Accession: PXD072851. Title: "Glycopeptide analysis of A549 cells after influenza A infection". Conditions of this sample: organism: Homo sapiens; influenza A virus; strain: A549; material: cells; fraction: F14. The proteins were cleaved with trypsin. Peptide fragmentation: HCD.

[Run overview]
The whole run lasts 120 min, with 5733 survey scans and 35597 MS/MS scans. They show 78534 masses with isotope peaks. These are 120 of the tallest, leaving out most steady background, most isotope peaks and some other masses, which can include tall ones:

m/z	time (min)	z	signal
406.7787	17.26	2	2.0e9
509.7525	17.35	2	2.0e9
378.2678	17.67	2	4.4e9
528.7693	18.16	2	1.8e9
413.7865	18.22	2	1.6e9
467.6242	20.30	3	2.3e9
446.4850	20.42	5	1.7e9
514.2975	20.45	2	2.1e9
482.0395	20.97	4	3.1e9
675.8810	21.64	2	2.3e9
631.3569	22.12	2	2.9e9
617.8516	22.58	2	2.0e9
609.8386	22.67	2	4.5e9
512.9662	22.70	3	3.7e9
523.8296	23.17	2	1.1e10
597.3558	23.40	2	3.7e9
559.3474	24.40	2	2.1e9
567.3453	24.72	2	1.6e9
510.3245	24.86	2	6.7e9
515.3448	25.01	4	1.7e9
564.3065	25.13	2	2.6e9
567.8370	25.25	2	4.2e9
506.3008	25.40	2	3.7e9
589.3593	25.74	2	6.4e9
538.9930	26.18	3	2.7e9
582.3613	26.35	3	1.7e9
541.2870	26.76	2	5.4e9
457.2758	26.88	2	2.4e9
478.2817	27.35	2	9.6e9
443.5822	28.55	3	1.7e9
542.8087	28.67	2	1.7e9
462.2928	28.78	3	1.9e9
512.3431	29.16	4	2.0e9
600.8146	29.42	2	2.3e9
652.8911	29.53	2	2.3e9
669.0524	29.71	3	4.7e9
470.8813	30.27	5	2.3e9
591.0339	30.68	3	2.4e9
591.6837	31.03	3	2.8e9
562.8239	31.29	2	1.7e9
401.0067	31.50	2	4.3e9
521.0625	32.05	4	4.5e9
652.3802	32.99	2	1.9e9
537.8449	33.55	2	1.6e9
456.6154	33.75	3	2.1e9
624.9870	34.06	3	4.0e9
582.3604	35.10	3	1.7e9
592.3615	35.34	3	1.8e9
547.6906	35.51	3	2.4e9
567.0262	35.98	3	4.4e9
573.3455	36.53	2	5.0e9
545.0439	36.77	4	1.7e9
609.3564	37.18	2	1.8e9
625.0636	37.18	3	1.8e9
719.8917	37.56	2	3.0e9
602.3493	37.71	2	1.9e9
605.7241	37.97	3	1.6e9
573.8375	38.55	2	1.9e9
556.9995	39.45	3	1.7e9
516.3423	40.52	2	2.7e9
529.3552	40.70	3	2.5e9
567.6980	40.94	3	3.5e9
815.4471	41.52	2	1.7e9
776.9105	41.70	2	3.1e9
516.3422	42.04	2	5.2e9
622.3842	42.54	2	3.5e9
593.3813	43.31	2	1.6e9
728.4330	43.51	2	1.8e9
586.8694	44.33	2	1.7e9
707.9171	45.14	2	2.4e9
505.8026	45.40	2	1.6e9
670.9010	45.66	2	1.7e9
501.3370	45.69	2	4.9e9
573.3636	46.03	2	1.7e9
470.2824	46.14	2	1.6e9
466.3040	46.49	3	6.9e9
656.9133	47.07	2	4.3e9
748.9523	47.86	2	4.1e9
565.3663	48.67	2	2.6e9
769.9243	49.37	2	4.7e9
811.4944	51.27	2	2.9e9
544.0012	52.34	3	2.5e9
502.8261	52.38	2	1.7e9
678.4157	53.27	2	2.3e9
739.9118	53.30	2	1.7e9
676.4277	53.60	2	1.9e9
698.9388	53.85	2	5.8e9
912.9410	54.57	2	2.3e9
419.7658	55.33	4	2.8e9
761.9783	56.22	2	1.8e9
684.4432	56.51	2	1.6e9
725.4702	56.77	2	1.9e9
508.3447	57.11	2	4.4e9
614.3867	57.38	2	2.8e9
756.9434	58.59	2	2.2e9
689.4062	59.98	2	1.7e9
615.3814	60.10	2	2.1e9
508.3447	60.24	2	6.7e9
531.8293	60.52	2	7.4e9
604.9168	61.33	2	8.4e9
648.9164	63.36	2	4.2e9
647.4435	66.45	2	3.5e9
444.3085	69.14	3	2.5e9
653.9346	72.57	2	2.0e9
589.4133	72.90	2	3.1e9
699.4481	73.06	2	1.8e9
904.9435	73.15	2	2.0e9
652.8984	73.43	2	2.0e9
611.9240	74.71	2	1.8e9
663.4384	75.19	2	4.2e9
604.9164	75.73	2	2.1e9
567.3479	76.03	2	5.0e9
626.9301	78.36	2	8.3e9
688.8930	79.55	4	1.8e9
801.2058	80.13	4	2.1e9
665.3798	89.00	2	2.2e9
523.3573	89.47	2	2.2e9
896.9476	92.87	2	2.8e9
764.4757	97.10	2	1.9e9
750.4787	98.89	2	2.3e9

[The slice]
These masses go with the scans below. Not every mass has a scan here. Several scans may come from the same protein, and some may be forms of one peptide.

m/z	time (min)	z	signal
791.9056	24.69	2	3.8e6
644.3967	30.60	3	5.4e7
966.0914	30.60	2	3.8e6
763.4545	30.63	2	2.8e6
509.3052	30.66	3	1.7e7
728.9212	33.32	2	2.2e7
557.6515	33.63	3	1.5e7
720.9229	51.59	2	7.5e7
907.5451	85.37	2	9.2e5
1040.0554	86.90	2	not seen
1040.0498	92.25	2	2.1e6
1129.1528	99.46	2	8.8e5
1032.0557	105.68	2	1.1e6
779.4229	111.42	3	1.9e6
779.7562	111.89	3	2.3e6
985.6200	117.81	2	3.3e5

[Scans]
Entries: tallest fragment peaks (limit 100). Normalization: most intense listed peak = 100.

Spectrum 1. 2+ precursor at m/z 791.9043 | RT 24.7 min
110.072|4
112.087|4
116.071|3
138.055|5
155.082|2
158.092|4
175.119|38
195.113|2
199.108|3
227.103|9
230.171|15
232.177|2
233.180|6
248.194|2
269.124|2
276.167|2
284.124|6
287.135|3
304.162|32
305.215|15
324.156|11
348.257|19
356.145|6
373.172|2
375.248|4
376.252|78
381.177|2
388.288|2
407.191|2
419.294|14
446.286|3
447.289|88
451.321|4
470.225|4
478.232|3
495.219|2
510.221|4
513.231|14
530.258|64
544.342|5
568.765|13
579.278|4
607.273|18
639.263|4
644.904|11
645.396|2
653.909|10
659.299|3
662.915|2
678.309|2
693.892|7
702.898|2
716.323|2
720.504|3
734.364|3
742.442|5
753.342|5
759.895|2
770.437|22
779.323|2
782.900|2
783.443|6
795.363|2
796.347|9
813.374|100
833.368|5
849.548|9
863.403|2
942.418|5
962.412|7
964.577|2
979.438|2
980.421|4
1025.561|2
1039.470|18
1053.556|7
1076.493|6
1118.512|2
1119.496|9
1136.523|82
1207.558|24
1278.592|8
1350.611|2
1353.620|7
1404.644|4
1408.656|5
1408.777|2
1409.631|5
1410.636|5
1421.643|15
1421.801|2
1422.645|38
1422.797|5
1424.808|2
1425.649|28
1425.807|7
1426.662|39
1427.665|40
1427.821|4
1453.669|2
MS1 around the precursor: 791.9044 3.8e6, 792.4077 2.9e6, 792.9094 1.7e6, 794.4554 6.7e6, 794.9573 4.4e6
Top hit: [TMTpro]-AAPPEPGEPEER
Assignment confidence: 0.99
Ion assignments: 112.087 (immonium R-NH3) | 155.082 (internal PG) | 158.092 (y1-NH3) | 175.119 (y1) | 195.113 (internal PP) | 199.108 (internal PE-CO) | 227.103 (internal PE) | 284.124 (internal EPG) | 287.135 (y2-NH3) | 304.162 (y2) | 305.215 (tag ion) | 324.156 (internal PPE) | 348.257 (a1) | 356.145 (internal EPE) | 376.252 (b1) | 381.177 (internal PEPG) | 407.191 (y7++) | 419.294 (a2) | 447.289 (b2) | 478.232 (internal PPEPG) | 510.221 (internal PEPGE) | 513.231 (y4-NH3) | 530.258 (y4) | 544.342 (b3) | 568.765 (y10++) | 607.273 (internal PPEPGE) | 639.263 (internal PGEPEE) | 659.299 (y5) | 716.323 (y6) | 742.442 (a5) | 770.437 (b5) | 782.900 (precursor-H2O++) | 795.363 (y7-H2O) | 796.347 (y7-NH3) | 813.374 (y7) | 942.418 (y8) | 1025.561 (a8) | 1039.470 (y9) | 1053.556 (b8) | 1118.512 (y10-H2O) | 1119.496 (y10-NH3) | 1136.523 (y10) | 1207.558 (y11)

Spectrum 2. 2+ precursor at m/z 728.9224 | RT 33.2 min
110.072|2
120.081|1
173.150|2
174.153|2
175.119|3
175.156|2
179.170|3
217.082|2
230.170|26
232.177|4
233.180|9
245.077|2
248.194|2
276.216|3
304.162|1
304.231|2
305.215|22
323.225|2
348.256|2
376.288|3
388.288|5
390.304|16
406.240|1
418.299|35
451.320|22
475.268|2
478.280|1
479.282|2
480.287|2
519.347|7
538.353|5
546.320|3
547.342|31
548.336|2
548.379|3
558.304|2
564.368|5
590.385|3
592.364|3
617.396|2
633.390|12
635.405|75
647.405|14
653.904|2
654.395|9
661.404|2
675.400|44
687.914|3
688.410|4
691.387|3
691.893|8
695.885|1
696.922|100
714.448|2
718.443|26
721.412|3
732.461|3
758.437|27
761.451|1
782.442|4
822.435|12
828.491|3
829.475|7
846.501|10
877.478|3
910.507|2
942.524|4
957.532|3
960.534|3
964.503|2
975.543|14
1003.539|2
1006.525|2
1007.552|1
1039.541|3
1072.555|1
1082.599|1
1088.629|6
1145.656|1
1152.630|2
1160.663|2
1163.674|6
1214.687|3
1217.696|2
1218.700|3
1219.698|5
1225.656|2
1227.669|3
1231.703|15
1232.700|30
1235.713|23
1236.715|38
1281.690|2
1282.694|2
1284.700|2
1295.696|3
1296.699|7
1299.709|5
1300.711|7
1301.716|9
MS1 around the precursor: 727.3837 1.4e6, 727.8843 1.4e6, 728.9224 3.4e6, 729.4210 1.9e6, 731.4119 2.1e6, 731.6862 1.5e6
Top hit: [TMTpro]-LEQM[Oxidation]PSK[TMTpro]
Assignment confidence: 0.99
Ion assignments: 305.215 (tag ion) | 390.304 (a1) | 418.299 (b1) | 451.320 (y1) | 519.347 (a2) | 538.353 (y2) | 547.342 (b2) | 617.396 (y3-H2O) | 635.405 (y3) | 647.405 (a3) | 675.400 (b3) | 696.922 (precursor-CH4SO++) | 718.443 (y4-CH4SO) | 758.437 (b4-CH4SO) | 782.442 (y4) | 822.435 (b4) | 846.501 (y5-CH4SO) | 910.507 (y5) | 942.524 (b6-CH4SO) | 975.543 (y6-CH4SO) | 1006.525 (b6) | 1039.541 (y6)

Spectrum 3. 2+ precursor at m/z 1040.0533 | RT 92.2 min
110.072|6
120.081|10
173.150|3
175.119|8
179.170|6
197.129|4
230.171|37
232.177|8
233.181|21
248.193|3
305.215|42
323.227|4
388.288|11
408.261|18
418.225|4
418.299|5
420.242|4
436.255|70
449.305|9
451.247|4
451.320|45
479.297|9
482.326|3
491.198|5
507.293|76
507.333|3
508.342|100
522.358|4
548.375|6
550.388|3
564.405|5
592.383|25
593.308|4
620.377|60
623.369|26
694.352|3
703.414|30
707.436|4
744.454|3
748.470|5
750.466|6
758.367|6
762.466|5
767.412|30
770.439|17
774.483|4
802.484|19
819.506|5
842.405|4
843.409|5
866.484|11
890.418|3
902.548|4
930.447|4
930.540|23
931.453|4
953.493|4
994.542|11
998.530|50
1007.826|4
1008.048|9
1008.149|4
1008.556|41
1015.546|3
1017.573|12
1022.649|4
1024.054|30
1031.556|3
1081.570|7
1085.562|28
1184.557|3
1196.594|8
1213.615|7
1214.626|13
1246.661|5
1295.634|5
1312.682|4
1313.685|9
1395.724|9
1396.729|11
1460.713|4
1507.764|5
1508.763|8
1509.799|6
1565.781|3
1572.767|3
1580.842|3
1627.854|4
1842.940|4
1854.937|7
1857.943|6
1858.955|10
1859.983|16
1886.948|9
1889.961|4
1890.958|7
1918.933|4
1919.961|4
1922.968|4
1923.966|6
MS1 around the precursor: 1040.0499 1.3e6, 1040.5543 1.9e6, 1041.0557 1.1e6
Top hit: [TMTpro]-MAIM[Oxidation]VQSPMFDGK[TMTpro]
Assignment confidence: 0.99
Ion assignments: 120.081 (immonium F) | 305.215 (tag ion) | 408.261 (a1) | 436.255 (b1) | 451.320 (y1) | 479.297 (a2) | 491.198 (internal PMFD) | 507.293 (b2) | 508.342 (y2) | 592.383 (a3) | 620.377 (b3) | 623.369 (y3) | 703.414 (b4-CH4SO) | 767.412 (b4) | 770.439 (y4) | 802.484 (b5-CH4SO) | 866.484 (b5) | 930.540 (b6-CH4SO) | 994.542 (b6) | 998.530 (y6) | 1008.048 (precursor-CH4SO++) | 1017.573 (b7-CH4SO) | 1081.570 (b7) | 1085.562 (y7) | 1196.594 (y8-NH3) | 1213.615 (y8) | 1312.682 (y9) | 1395.724 (y10-CH4SO) | 1396.729 (y10-CH4SO M+1) | 1507.764 (b11-CH4SO) | 1508.763 (b11-CH4SO M+1)

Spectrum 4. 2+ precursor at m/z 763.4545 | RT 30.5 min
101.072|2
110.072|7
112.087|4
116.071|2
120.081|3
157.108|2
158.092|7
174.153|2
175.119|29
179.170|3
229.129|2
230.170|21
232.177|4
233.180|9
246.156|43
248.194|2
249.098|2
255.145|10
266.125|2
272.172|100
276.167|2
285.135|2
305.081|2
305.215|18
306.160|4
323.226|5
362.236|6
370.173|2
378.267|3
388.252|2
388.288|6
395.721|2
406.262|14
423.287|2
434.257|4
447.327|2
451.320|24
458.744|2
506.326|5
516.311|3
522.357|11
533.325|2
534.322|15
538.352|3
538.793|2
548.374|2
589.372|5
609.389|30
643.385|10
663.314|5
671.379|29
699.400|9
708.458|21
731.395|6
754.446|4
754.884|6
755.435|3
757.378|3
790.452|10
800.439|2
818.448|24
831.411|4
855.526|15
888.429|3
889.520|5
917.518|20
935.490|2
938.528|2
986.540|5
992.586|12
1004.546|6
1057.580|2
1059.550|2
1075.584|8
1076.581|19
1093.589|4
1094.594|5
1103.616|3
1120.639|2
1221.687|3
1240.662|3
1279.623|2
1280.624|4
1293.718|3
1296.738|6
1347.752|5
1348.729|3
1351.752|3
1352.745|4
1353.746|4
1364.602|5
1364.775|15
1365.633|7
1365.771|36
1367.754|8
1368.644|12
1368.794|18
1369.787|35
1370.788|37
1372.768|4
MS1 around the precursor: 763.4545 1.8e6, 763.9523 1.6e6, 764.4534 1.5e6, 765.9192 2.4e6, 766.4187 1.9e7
Top hit: [TMTpro]-TQHFVSAK[TMTpro]
Assignment confidence: 0.99
Ion assignments: 101.072 (immonium Q) | 110.072 (immonium H) | 120.081 (immonium F) | 305.215 (tag ion) | 378.267 (a1) | 406.262 (b1) | 451.320 (y1) | 506.326 (a2) | 516.311 (b2-H2O) | 522.357 (y2) | 534.322 (b2) | 609.389 (y3) | 643.385 (a3) | 671.379 (b3) | 708.458 (y4) | 754.446 (precursor-H2O++) | 790.452 (a4) | 800.439 (b4-H2O) | 818.448 (b4) | 855.526 (y5) | 889.520 (a5) | 917.518 (b5) | 986.540 (b6-H2O) | 992.586 (y6) | 1004.546 (b6) | 1057.580 (b7-H2O) | 1075.584 (b7) | 1103.616 (y7-NH3) | 1120.639 (y7)

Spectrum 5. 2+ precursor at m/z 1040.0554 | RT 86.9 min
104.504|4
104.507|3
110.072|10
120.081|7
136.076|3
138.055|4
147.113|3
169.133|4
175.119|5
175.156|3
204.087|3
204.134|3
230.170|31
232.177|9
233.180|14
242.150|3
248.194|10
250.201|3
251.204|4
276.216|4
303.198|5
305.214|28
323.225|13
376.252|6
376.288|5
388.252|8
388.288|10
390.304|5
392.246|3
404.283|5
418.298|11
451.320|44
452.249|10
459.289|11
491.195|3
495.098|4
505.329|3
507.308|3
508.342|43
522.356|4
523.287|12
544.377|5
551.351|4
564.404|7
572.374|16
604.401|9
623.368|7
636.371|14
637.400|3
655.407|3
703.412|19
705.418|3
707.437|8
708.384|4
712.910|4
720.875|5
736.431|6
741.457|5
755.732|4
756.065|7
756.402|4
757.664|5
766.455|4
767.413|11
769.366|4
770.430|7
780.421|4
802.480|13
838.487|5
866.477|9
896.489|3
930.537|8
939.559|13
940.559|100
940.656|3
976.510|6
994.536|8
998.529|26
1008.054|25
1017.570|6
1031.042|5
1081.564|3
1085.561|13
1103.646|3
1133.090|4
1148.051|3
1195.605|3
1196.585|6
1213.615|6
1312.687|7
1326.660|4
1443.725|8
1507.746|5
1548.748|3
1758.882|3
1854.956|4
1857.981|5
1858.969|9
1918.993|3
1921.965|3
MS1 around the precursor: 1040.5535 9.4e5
Same precursor as scan 3, but 5 min earlier. A modification may sit on another residue here, which would move the fragments between the two sites. Shared peaks include that scan's y1, y2, y3, y4, y6, y7, y8 and y9.
Top hit: [TMTpro]-M[Oxidation]AIMVQSPMFDGK[TMTpro]
Assignment confidence: 0.99
Ion assignments: 120.081 (immonium F) | 305.214 (tag ion) | 451.320 (y1) | 452.249 (b1) | 459.289 (b2-CH4SO) | 491.195 (internal PMFD) | 508.342 (y2) | 523.287 (b2) | 572.374 (b3-CH4SO) | 623.368 (y3) | 636.371 (b3) | 703.412 (b4-CH4SO) | 767.413 (b4) | 770.430 (y4) | 802.480 (b5-CH4SO) | 838.487 (a5) | 866.477 (b5) | 930.537 (b6-CH4SO) | 994.536 (b6) | 998.529 (y6) | 1008.054 (precursor-CH4SO++) | 1017.570 (b7-CH4SO) | 1031.042 (precursor-H2O++) | 1081.564 (b7) | 1085.561 (y7) | 1195.605 (y8-H2O) | 1196.585 (y8-NH3) | 1213.615 (y8) | 1312.687 (y9) | 1443.725 (y10)

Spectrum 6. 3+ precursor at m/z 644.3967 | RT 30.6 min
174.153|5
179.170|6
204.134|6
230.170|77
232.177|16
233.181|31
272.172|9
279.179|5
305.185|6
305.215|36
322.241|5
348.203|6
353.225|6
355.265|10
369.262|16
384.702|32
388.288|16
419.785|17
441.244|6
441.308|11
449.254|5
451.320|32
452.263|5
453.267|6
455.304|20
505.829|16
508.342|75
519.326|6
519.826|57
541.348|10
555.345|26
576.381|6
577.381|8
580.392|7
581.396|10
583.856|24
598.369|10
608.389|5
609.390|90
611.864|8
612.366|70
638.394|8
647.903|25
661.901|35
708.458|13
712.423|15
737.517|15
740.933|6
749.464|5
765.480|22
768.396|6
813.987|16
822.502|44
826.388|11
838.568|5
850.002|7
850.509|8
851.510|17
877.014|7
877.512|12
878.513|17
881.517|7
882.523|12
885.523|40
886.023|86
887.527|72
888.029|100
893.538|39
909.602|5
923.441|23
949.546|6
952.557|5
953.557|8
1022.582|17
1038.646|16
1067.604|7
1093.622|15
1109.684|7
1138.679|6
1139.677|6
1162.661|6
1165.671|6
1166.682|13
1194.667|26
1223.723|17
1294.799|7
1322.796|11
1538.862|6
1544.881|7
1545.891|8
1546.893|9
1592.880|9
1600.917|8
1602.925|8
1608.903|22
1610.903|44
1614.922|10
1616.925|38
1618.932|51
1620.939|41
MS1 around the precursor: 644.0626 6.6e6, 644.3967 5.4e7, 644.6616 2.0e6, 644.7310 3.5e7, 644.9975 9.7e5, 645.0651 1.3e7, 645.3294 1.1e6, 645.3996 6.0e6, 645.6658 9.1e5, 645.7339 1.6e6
Top hit: [TMTpro]-K[TMTpro]TAEAGGVTGK[TMTpro]
Assignment confidence: 0.99
Ion assignments: 305.215 (tag ion) | 369.262 (b1++) | 419.785 (b2++) | 451.320 (y1) | 455.304 (b3++) | 508.342 (y2) | 519.826 (b4++) | 555.345 (b5++) | 583.856 (b6++) | 609.390 (y3) | 612.366 (b7++) | 638.394 (precursor-H2O+++) | 661.901 (b8++) | 708.458 (y4) | 712.423 (b9++) | 737.517 (b1) | 740.933 (b10++) | 765.480 (y5) | 822.502 (y6) | 838.568 (b2) | 893.538 (y7) | 909.602 (b3) | 1022.582 (y8) | 1038.646 (b4) | 1093.622 (y9) | 1109.684 (b5) | 1194.667 (y10) | 1223.723 (b7) | 1294.799 (a8) | 1322.796 (b8)

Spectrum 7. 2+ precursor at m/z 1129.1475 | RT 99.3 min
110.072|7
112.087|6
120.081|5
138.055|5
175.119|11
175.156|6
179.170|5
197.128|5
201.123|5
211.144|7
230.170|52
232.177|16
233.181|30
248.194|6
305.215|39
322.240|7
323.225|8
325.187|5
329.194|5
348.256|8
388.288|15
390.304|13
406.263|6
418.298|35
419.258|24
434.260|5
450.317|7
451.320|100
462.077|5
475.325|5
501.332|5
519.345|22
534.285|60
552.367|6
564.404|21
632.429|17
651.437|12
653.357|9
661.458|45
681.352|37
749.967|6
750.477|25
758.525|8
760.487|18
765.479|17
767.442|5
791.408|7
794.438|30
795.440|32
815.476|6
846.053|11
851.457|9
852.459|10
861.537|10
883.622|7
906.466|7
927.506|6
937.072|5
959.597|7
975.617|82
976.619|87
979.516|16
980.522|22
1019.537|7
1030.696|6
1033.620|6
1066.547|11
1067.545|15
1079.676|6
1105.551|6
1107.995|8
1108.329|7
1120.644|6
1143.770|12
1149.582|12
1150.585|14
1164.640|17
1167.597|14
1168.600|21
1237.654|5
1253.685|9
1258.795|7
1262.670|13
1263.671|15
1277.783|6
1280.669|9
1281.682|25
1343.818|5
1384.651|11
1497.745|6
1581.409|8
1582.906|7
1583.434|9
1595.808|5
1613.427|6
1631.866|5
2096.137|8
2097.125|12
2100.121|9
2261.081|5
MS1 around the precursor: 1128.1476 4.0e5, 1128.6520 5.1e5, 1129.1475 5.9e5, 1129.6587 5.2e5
Top hit: [TMTpro]-NDFIGQSTIPLNSLK[TMTpro] isolated at M+2
Assignment confidence: 0.90
Ion assignments: 120.081 (immonium F) | 305.215 (tag ion) | 325.187 (internal PLN) | 419.258 (b1) | 451.320 (y1) | 534.285 (b2) | 564.404 (y2) | 651.437 (y3) | 653.357 (a3) | 681.352 (b3) | 765.479 (y4) | 794.438 (b4) | 795.440 (b4 M+1) | 851.457 (b5) | 852.459 (b5 M+1) | 861.537 (y5-NH3) | 975.617 (y6) | 976.619 (y6 M+1) | 979.516 (b6) | 980.522 (b6 M+1) | 1066.547 (b7) | 1067.545 (b7 M+1) | 1149.582 (b8-H2O) | 1150.585 (b8-H2O M+1) | 1167.597 (b8) | 1168.600 (b8 M+1) | 1262.670 (b9-H2O) | 1263.671 (b9-H2O M+1) | 1280.669 (b9) | 1281.682 (b9 M+1)

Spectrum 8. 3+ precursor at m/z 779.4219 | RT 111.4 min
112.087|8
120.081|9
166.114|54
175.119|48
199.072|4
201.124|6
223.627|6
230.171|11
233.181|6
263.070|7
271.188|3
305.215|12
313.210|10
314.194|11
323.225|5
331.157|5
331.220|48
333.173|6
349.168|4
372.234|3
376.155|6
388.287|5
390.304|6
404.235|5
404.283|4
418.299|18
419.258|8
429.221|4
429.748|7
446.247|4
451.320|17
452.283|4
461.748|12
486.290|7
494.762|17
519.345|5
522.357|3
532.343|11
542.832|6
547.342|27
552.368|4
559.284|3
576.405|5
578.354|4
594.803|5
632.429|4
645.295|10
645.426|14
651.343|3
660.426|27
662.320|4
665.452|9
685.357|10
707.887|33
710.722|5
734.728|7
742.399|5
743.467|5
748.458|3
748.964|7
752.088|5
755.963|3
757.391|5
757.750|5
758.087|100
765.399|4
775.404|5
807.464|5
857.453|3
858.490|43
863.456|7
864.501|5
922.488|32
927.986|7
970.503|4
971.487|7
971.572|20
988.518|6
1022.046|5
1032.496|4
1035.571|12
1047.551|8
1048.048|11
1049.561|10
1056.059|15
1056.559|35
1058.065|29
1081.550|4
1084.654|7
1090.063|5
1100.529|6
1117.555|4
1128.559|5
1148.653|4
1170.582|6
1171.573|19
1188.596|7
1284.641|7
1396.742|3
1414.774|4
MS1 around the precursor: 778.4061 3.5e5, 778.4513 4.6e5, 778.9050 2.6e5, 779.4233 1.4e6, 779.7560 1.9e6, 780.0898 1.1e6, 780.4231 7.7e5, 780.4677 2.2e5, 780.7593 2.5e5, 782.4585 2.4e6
Top hit: [TMTpro]-LELM[Oxidation]DIIAENVLSEDRR
Assignment confidence: 0.99
Ion assignments: 112.087 (immonium R-NH3) | 166.114 (y2++) | 175.119 (y1) | 201.124 (internal LS) | 223.627 (y3++) | 263.070 (internal M[Oxidation]D) | 305.215 (tag ion) | 313.210 (y2-H2O) | 314.194 (y2-NH3) | 331.220 (y2) | 376.155 (internal LM[Oxidation]D) | 390.304 (a1) | 418.299 (b1) | 429.221 (y3-NH3) | 446.247 (y3) | 494.762 (y8++) | 519.345 (a2) | 547.342 (b2) | 559.284 (y9++) | 594.803 (y10++) | 632.429 (a3) | 645.295 (y5-NH3) | 651.343 (y11++) | 660.426 (b3) | 662.320 (y5) | 707.887 (y12++) | 743.467 (b4-CH4SO) | 757.391 (y6-H2O) | 758.087 (precursor-CH4SO+++) | 765.399 (y13++) | 775.404 (y6) | 807.464 (b4) | 857.453 (y7-NH3) | 858.490 (b5-CH4SO) | 922.488 (b5) | 970.503 (y8-H2O) | 971.487 (y8-NH3) | 971.572 (b6-CH4SO) | 988.518 (y8) | 1035.571 (b6) | 1084.654 (b7-CH4SO) | 1100.529 (y9-NH3) | 1117.555 (y9) | 1148.653 (b7) | 1170.582 (y10-H2O) | 1171.573 (y10-NH3) | 1188.596 (y10) | 1396.742 (y12-H2O) | 1414.774 (y12)

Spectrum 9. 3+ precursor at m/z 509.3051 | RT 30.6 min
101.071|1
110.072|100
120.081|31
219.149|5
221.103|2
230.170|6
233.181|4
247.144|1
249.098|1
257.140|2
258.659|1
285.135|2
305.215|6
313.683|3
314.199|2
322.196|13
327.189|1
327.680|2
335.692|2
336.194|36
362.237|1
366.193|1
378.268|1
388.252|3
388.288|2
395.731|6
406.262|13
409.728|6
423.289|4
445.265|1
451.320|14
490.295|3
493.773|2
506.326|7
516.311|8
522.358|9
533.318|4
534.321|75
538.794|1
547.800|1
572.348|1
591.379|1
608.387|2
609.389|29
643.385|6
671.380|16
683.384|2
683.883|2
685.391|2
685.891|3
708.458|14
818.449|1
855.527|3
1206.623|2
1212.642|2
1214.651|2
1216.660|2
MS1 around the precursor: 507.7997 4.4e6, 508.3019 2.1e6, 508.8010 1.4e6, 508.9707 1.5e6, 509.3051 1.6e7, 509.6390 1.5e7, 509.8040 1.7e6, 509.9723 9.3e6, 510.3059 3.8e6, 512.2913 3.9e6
Same neutral mass as scan 4, in a different charge state and at about the same time. Shared peaks include scan 4's b2, b3, b4, y1, y2, y3, y4 and y5.
Top hit: [TMTpro]-TQHFVSAK[TMTpro]
Assignment confidence: 0.99
Ion assignments: 101.071 (immonium Q) | 110.072 (immonium H) | 120.081 (immonium F) | 219.149 (internal FV-CO) | 247.144 (internal FV) | 257.140 (internal HF-CO) | 285.135 (internal HF) | 305.215 (tag ion) | 327.189 (b3-H2O++) | 327.680 (b3-NH3++) | 336.194 (b3++) | 378.268 (a1) | 406.262 (b1) | 409.728 (b4++) | 451.320 (y1) | 493.773 (b6-H2O++) | 506.326 (a2) | 516.311 (b2-H2O) | 522.358 (y2) | 534.321 (b2) | 591.379 (y3-H2O) | 609.389 (y3) | 643.385 (a3) | 671.380 (b3) | 708.458 (y4) | 818.449 (b4) | 855.527 (y5)

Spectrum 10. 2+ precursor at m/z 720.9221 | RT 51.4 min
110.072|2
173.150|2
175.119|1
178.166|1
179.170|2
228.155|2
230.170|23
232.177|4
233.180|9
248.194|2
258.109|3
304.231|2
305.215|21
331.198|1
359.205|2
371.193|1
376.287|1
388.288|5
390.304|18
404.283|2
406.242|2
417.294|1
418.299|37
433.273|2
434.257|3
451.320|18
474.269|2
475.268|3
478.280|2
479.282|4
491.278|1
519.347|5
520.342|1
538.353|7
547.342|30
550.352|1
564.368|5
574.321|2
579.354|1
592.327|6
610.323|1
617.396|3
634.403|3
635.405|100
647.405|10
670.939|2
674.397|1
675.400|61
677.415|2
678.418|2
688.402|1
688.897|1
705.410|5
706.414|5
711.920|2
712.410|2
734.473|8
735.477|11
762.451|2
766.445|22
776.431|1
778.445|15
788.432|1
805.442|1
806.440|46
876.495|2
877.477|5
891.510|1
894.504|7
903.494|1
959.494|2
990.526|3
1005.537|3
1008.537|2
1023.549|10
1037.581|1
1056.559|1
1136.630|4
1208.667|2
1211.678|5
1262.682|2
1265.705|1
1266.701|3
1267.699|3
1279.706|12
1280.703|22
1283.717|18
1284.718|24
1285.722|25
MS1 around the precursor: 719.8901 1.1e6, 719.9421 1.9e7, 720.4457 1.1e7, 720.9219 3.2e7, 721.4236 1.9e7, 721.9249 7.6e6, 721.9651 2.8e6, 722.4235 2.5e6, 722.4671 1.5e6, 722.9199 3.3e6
Relative to scan 2, this peptide measures about 16.00 Da lighter. The peaks in common include that scan's b1, b2, b3, y1, y2 and y3. Shifted by that mass: that scan's b4 to 806.440, b6 to 990.526, y4 to 766.445, y5 to 894.504, y6 to 1023.549.
Top hit: [TMTpro]-LEQMPSK[TMTpro]
Assignment confidence: 0.99
Ion assignments: 258.109 (internal EQ) | 305.215 (tag ion) | 390.304 (a1) | 418.299 (b1) | 451.320 (y1) | 519.347 (a2) | 520.342 (y2-H2O) | 538.353 (y2) | 547.342 (b2) | 617.396 (y3-H2O) | 635.405 (y3) | 647.405 (a3) | 675.400 (b3) | 711.920 (precursor-H2O++) | 712.410 (precursor-NH3++) | 766.445 (y4) | 778.445 (a4) | 788.432 (b4-H2O) | 806.440 (b4) | 876.495 (y5-H2O) | 877.477 (y5-NH3) | 894.504 (y5) | 903.494 (b5) | 990.526 (b6) | 1005.537 (y6-H2O) | 1023.549 (y6)

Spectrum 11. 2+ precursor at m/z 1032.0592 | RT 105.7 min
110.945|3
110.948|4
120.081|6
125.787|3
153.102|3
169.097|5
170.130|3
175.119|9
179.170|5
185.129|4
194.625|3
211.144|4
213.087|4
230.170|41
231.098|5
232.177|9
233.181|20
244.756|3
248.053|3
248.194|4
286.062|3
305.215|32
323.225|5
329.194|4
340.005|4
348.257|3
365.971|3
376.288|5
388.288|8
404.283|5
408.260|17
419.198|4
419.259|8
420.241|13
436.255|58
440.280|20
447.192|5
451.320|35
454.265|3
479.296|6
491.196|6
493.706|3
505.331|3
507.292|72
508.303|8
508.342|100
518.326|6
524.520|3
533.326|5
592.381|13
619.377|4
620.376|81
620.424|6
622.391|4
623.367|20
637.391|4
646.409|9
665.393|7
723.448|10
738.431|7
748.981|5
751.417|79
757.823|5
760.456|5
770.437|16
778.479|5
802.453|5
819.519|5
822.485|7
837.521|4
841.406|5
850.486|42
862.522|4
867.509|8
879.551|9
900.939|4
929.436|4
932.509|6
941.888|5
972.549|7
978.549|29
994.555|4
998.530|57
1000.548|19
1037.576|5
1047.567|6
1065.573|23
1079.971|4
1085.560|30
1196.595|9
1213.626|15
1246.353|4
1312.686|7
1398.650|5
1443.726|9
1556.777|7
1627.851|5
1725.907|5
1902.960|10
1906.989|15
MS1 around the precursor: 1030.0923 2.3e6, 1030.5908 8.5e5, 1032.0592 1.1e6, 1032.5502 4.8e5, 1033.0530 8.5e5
Relative to scan 3, this peptide measures about 15.99 Da lighter. The peaks in common include scan 3's y1, y2, y3, y4, y6, y7, y8 and y9. Shifted by that mass: that scan's b4 to 751.417, b5 to 850.486, b6 to 978.549, b7 to 1065.573.
Top hit: [TMTpro]-MAIMVQSPMFDGK[TMTpro]
Assignment confidence: 0.99
Ion assignments: 120.081 (immonium F) | 185.129 (internal AI) | 305.215 (tag ion) | 408.260 (a1) | 436.255 (b1) | 451.320 (y1) | 479.296 (a2) | 491.196 (internal PMFD) | 507.292 (b2) | 508.342 (y2) | 592.381 (a3) | 620.376 (b3) | 623.367 (y3) | 751.417 (b4) | 770.437 (y4) | 822.485 (a5) | 850.486 (b5) | 978.549 (b6) | 998.530 (y6) | 1037.576 (a7) | 1047.567 (b7-H2O) | 1065.573 (b7) | 1085.560 (y7) | 1196.595 (y8-NH3) | 1213.626 (y8) | 1312.686 (y9) | 1443.726 (y10) | 1627.851 (y12)

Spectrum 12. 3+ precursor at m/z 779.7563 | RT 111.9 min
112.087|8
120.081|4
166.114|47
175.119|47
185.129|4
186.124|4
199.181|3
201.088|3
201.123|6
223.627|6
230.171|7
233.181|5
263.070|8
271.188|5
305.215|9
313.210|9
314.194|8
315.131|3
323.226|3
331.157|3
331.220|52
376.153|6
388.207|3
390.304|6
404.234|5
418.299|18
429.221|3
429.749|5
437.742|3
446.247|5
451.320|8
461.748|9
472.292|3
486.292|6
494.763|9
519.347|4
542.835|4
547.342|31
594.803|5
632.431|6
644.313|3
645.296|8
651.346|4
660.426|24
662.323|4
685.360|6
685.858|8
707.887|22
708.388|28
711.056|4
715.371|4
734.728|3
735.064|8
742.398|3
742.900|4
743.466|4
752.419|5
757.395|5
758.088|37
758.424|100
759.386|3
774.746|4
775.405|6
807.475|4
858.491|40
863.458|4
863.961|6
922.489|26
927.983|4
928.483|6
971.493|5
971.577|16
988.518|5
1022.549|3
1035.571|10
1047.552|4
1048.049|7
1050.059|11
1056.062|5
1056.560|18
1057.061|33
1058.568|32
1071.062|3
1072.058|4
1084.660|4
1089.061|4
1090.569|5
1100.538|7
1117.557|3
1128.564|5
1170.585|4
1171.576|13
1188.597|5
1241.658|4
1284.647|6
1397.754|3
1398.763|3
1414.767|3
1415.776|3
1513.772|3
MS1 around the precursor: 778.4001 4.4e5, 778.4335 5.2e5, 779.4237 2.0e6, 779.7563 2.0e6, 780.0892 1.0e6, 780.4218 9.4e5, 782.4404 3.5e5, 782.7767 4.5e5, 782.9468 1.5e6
Top hit: [TMTpro]-LELM[Oxidation]DIIAENVLSEDRR isolated at M+1
Assignment confidence: 0.99
Ion assignments: 112.087 (immonium R-NH3) | 166.114 (y2++) | 175.119 (y1) | 185.129 (internal IA) | 201.088 (internal AE) | 201.123 (internal LS) | 223.627 (y3++) | 263.070 (internal M[Oxidation]D) | 305.215 (tag ion) | 313.210 (y2-H2O) | 314.194 (y2-NH3) | 315.131 (internal AEN) | 331.220 (y2) | 376.153 (internal LM[Oxidation]D) | 388.207 (y6++) | 390.304 (a1) | 418.299 (b1) | 429.221 (y3-NH3) | 437.742 (y7++) | 446.247 (y3) | 494.763 (y8++) | 519.347 (a2) | 547.342 (b2) | 594.803 (y10++) | 632.431 (a3) | 644.313 (y5-H2O) | 645.296 (y5-NH3) | 651.346 (y11++) | 660.426 (b3) | 662.323 (y5) | 707.887 (y12++) | 708.388 (y12++ M+1) | 743.466 (b4-CH4SO) | 757.395 (y6-H2O) | 758.088 (precursor-CH4SO+++) | 758.424 (precursor-CH4SO+++ M+1) | 775.405 (y6) | 858.491 (b5-CH4SO) | 922.489 (b5) | 971.493 (y8-NH3) | 971.577 (b6-CH4SO) | 988.518 (y8) | 1035.571 (b6) | 1084.660 (b7-CH4SO) | 1100.538 (y9-NH3) | 1117.557 (y9) | 1170.585 (y10-H2O) | 1171.576 (y10-NH3) | 1188.597 (y10) | 1284.647 (y11-NH3) | 1414.767 (y12) | 1415.776 (y12 M+1)

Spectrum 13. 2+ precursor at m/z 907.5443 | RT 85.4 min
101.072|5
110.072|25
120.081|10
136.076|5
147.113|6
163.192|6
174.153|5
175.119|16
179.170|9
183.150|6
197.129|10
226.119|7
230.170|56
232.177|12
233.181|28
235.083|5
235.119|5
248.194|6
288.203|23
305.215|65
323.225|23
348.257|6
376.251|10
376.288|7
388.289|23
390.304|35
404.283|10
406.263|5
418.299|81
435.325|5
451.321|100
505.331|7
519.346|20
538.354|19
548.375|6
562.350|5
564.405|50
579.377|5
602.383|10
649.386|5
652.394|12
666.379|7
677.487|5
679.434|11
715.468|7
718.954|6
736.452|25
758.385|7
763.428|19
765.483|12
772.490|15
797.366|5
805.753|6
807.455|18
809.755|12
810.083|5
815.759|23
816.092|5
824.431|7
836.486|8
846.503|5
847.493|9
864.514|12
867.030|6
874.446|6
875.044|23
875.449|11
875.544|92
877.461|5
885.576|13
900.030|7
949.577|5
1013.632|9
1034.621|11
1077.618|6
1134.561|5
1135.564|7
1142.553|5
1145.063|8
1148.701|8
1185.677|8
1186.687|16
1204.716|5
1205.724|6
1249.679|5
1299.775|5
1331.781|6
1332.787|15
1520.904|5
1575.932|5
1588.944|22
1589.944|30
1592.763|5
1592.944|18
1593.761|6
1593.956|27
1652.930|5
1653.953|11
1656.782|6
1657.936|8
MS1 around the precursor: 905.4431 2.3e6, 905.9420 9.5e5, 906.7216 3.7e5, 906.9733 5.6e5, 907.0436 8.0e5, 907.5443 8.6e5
Top hit: [TMTpro]-ITM[Oxidation]LGIQGDLK[TMTpro] isolated at M+1
Assignment confidence: 0.99
Ion assignments: 101.072 (immonium Q) | 305.215 (tag ion) | 390.304 (a1) | 418.299 (b1) | 451.321 (y1) | 519.346 (b2) | 564.405 (y2) | 602.383 (b3-CH4SO) | 666.379 (b3) | 679.434 (y3) | 715.468 (b4-CH4SO) | 736.452 (y4) | 772.490 (b5-CH4SO) | 836.486 (b5) | 846.503 (y5-H2O) | 847.493 (y5-NH3) | 864.514 (y5) | 875.044 (precursor-CH4SO++) | 875.544 (precursor-CH4SO++ M+1) | 885.576 (b6-CH4SO) | 949.577 (b6) | 1013.632 (b7-CH4SO) | 1034.621 (y7) | 1077.618 (b7) | 1185.677 (b9-CH4SO) | 1186.687 (b9-CH4SO M+1) | 1249.679 (b9) | 1331.781 (y10-CH4SO) | 1332.787 (y10-CH4SO M+1)

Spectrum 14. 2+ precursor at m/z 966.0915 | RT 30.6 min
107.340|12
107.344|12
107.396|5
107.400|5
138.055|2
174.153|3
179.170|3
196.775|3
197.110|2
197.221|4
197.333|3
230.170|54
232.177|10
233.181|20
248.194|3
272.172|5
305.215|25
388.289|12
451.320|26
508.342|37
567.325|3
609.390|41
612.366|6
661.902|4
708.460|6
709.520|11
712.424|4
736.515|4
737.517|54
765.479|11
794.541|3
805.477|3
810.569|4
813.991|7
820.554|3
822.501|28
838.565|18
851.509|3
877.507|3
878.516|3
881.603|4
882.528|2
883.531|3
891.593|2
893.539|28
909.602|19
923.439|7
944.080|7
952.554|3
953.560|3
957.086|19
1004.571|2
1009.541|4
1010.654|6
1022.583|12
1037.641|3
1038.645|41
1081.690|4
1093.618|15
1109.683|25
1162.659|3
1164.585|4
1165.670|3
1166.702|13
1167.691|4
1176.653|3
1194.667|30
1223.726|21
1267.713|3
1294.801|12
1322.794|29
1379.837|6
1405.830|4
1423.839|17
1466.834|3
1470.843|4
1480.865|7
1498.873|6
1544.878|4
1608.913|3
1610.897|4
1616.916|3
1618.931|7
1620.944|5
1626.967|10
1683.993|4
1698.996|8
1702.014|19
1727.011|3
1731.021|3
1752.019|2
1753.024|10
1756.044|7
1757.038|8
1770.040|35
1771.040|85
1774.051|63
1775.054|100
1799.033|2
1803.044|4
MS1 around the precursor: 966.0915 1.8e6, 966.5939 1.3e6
The same neutral mass as scan 6, at another charge and at about the same time. The peaks in common include scan 6's y3, y4, y5, y6, y7, y8, y9 and y10.
Top hit: [TMTpro]-K[TMTpro]TAEAGGVTGK[TMTpro]
Assignment confidence: 0.99
Ion assignments: 305.215 (tag ion) | 451.320 (y1) | 508.342 (y2) | 609.390 (y3) | 612.366 (b7++) | 661.902 (b8++) | 708.460 (y4) | 709.520 (a1) | 712.424 (b9++) | 737.517 (b1) | 765.479 (y5) | 805.477 (y6-NH3) | 810.569 (a2) | 820.554 (b2-H2O) | 822.501 (y6) | 838.565 (b2) | 881.603 (a3) | 891.593 (b3-H2O) | 893.539 (y7) | 909.602 (b3) | 957.086 (precursor-H2O++) | 1004.571 (y8-H2O) | 1010.654 (a4) | 1022.583 (y8) | 1038.645 (b4) | 1081.690 (a5) | 1093.618 (y9) | 1109.683 (b5) | 1166.702 (b6) | 1176.653 (y10-H2O) | 1194.667 (y10) | 1223.726 (b7) | 1294.801 (a8) | 1322.794 (b8) | 1405.830 (b9-H2O) | 1423.839 (b9) | 1480.865 (b10)

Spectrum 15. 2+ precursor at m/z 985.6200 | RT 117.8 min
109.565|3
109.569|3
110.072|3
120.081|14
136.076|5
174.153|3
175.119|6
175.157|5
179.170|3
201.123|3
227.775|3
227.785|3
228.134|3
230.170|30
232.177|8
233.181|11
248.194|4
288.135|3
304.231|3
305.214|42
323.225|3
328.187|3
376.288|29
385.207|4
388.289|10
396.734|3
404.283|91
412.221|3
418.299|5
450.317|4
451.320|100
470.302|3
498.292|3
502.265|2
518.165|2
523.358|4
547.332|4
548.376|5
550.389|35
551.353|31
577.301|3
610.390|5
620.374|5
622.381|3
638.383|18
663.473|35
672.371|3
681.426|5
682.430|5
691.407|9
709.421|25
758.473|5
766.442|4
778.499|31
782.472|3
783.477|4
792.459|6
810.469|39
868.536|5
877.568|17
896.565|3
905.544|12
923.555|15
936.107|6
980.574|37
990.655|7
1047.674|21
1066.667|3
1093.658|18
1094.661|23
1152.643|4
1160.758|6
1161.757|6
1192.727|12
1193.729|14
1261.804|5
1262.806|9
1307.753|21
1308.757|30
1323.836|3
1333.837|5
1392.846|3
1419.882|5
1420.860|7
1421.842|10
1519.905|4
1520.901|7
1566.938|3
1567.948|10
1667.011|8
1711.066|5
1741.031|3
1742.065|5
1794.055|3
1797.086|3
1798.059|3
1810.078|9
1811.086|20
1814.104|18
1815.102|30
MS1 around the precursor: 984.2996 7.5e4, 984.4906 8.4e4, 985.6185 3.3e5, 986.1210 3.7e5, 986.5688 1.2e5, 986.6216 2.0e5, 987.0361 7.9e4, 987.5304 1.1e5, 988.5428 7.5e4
Top hit: [TMTpro]-VFSATLGLVDIVK[TMTpro]
Assignment confidence: 0.90
Ion assignments: 120.081 (immonium F) | 305.214 (tag ion) | 328.187 (internal LVD) | 376.288 (a1) | 385.207 (internal GLVD) | 404.283 (b1) | 451.320 (y1) | 523.358 (a2) | 550.389 (y2) | 551.353 (b2) | 610.390 (a3) | 620.374 (b3-H2O) | 638.383 (b3) | 663.473 (y3) | 681.426 (a4) | 691.407 (b4-H2O) | 709.421 (b4) | 778.499 (y4) | 782.472 (a5) | 792.459 (b5-H2O) | 810.469 (b5) | 877.568 (y5) | 905.544 (b6-H2O) | 923.555 (b6) | 980.574 (b7) | 990.655 (y6) | 1047.674 (y7) | 1093.658 (b8) | 1094.661 (b8 M+1) | 1160.758 (y8) | 1161.757 (y8 M+1) | 1192.727 (b9) | 1193.729 (b9 M+1) | 1261.804 (y9) | 1307.753 (b10) | 1308.757 (b10 M+1) | 1419.882 (y11) | 1519.905 (b12) | 1520.901 (b12 M+1) | 1566.938 (y12)

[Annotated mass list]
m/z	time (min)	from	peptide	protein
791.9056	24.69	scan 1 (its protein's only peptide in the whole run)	[TMTpro]-AAPPEPGEPEER	COX20 (rests on one peptide)
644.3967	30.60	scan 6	[TMTpro]-K[TMTpro]TAEAGGVTGK[TMTpro]	PARP1
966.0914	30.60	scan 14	[TMTpro]-K[TMTpro]TAEAGGVTGK[TMTpro]	PARP1
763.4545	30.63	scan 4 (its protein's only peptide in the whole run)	[TMTpro]-TQHFVSAK[TMTpro]	FUCA1 (rests on one peptide)
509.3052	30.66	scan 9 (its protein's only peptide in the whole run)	[TMTpro]-TQHFVSAK[TMTpro]	FUCA1 (rests on one peptide)
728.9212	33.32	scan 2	[TMTpro]-LEQM[Oxidation]PSK[TMTpro]	PARP1
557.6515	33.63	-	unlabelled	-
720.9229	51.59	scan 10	[TMTpro]-LEQMPSK[TMTpro]	PARP1
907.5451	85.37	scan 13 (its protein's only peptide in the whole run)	[TMTpro]-ITM[Oxidation]LGIQGDLK[TMTpro] isolated at M+1	FUCA1 (rests on one peptide)
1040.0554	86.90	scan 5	[TMTpro]-M[Oxidation]AIMVQSPMFDGK[TMTpro]	PARP1
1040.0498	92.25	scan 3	[TMTpro]-MAIM[Oxidation]VQSPMFDGK[TMTpro]	PARP1
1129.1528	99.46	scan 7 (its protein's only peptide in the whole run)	[TMTpro]-NDFIGQSTIPLNSLK[TMTpro] isolated at M+2	PLCD1 (rests on one peptide)
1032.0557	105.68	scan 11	[TMTpro]-MAIMVQSPMFDGK[TMTpro]	PARP1
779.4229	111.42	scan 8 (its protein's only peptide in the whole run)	[TMTpro]-LELM[Oxidation]DIIAENVLSEDRR	VPS33A (rests on one peptide)
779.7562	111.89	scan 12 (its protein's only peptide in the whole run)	[TMTpro]-LELM[Oxidation]DIIAENVLSEDRR isolated at M+1	VPS33A (rests on one peptide)
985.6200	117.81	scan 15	[TMTpro]-VFSATLGLVDIVK[TMTpro]	PARP1

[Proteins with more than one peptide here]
- Scans 2, 3, 5, 6, 10, 11, 14 and 15: 4 peptides of Poly [ADP-ribose] polymerase 1 (PARP1, P09874). These scans cover residues 35-47, 87-97, 552-564 and 601-607 of its 1014 residues.
- Scans 4, 9 and 13: 2 peptides of Tissue alpha-L-fucosidase (FUCA1, P04066). These scans cover residues 203-210 and 421-431 of its 466 residues.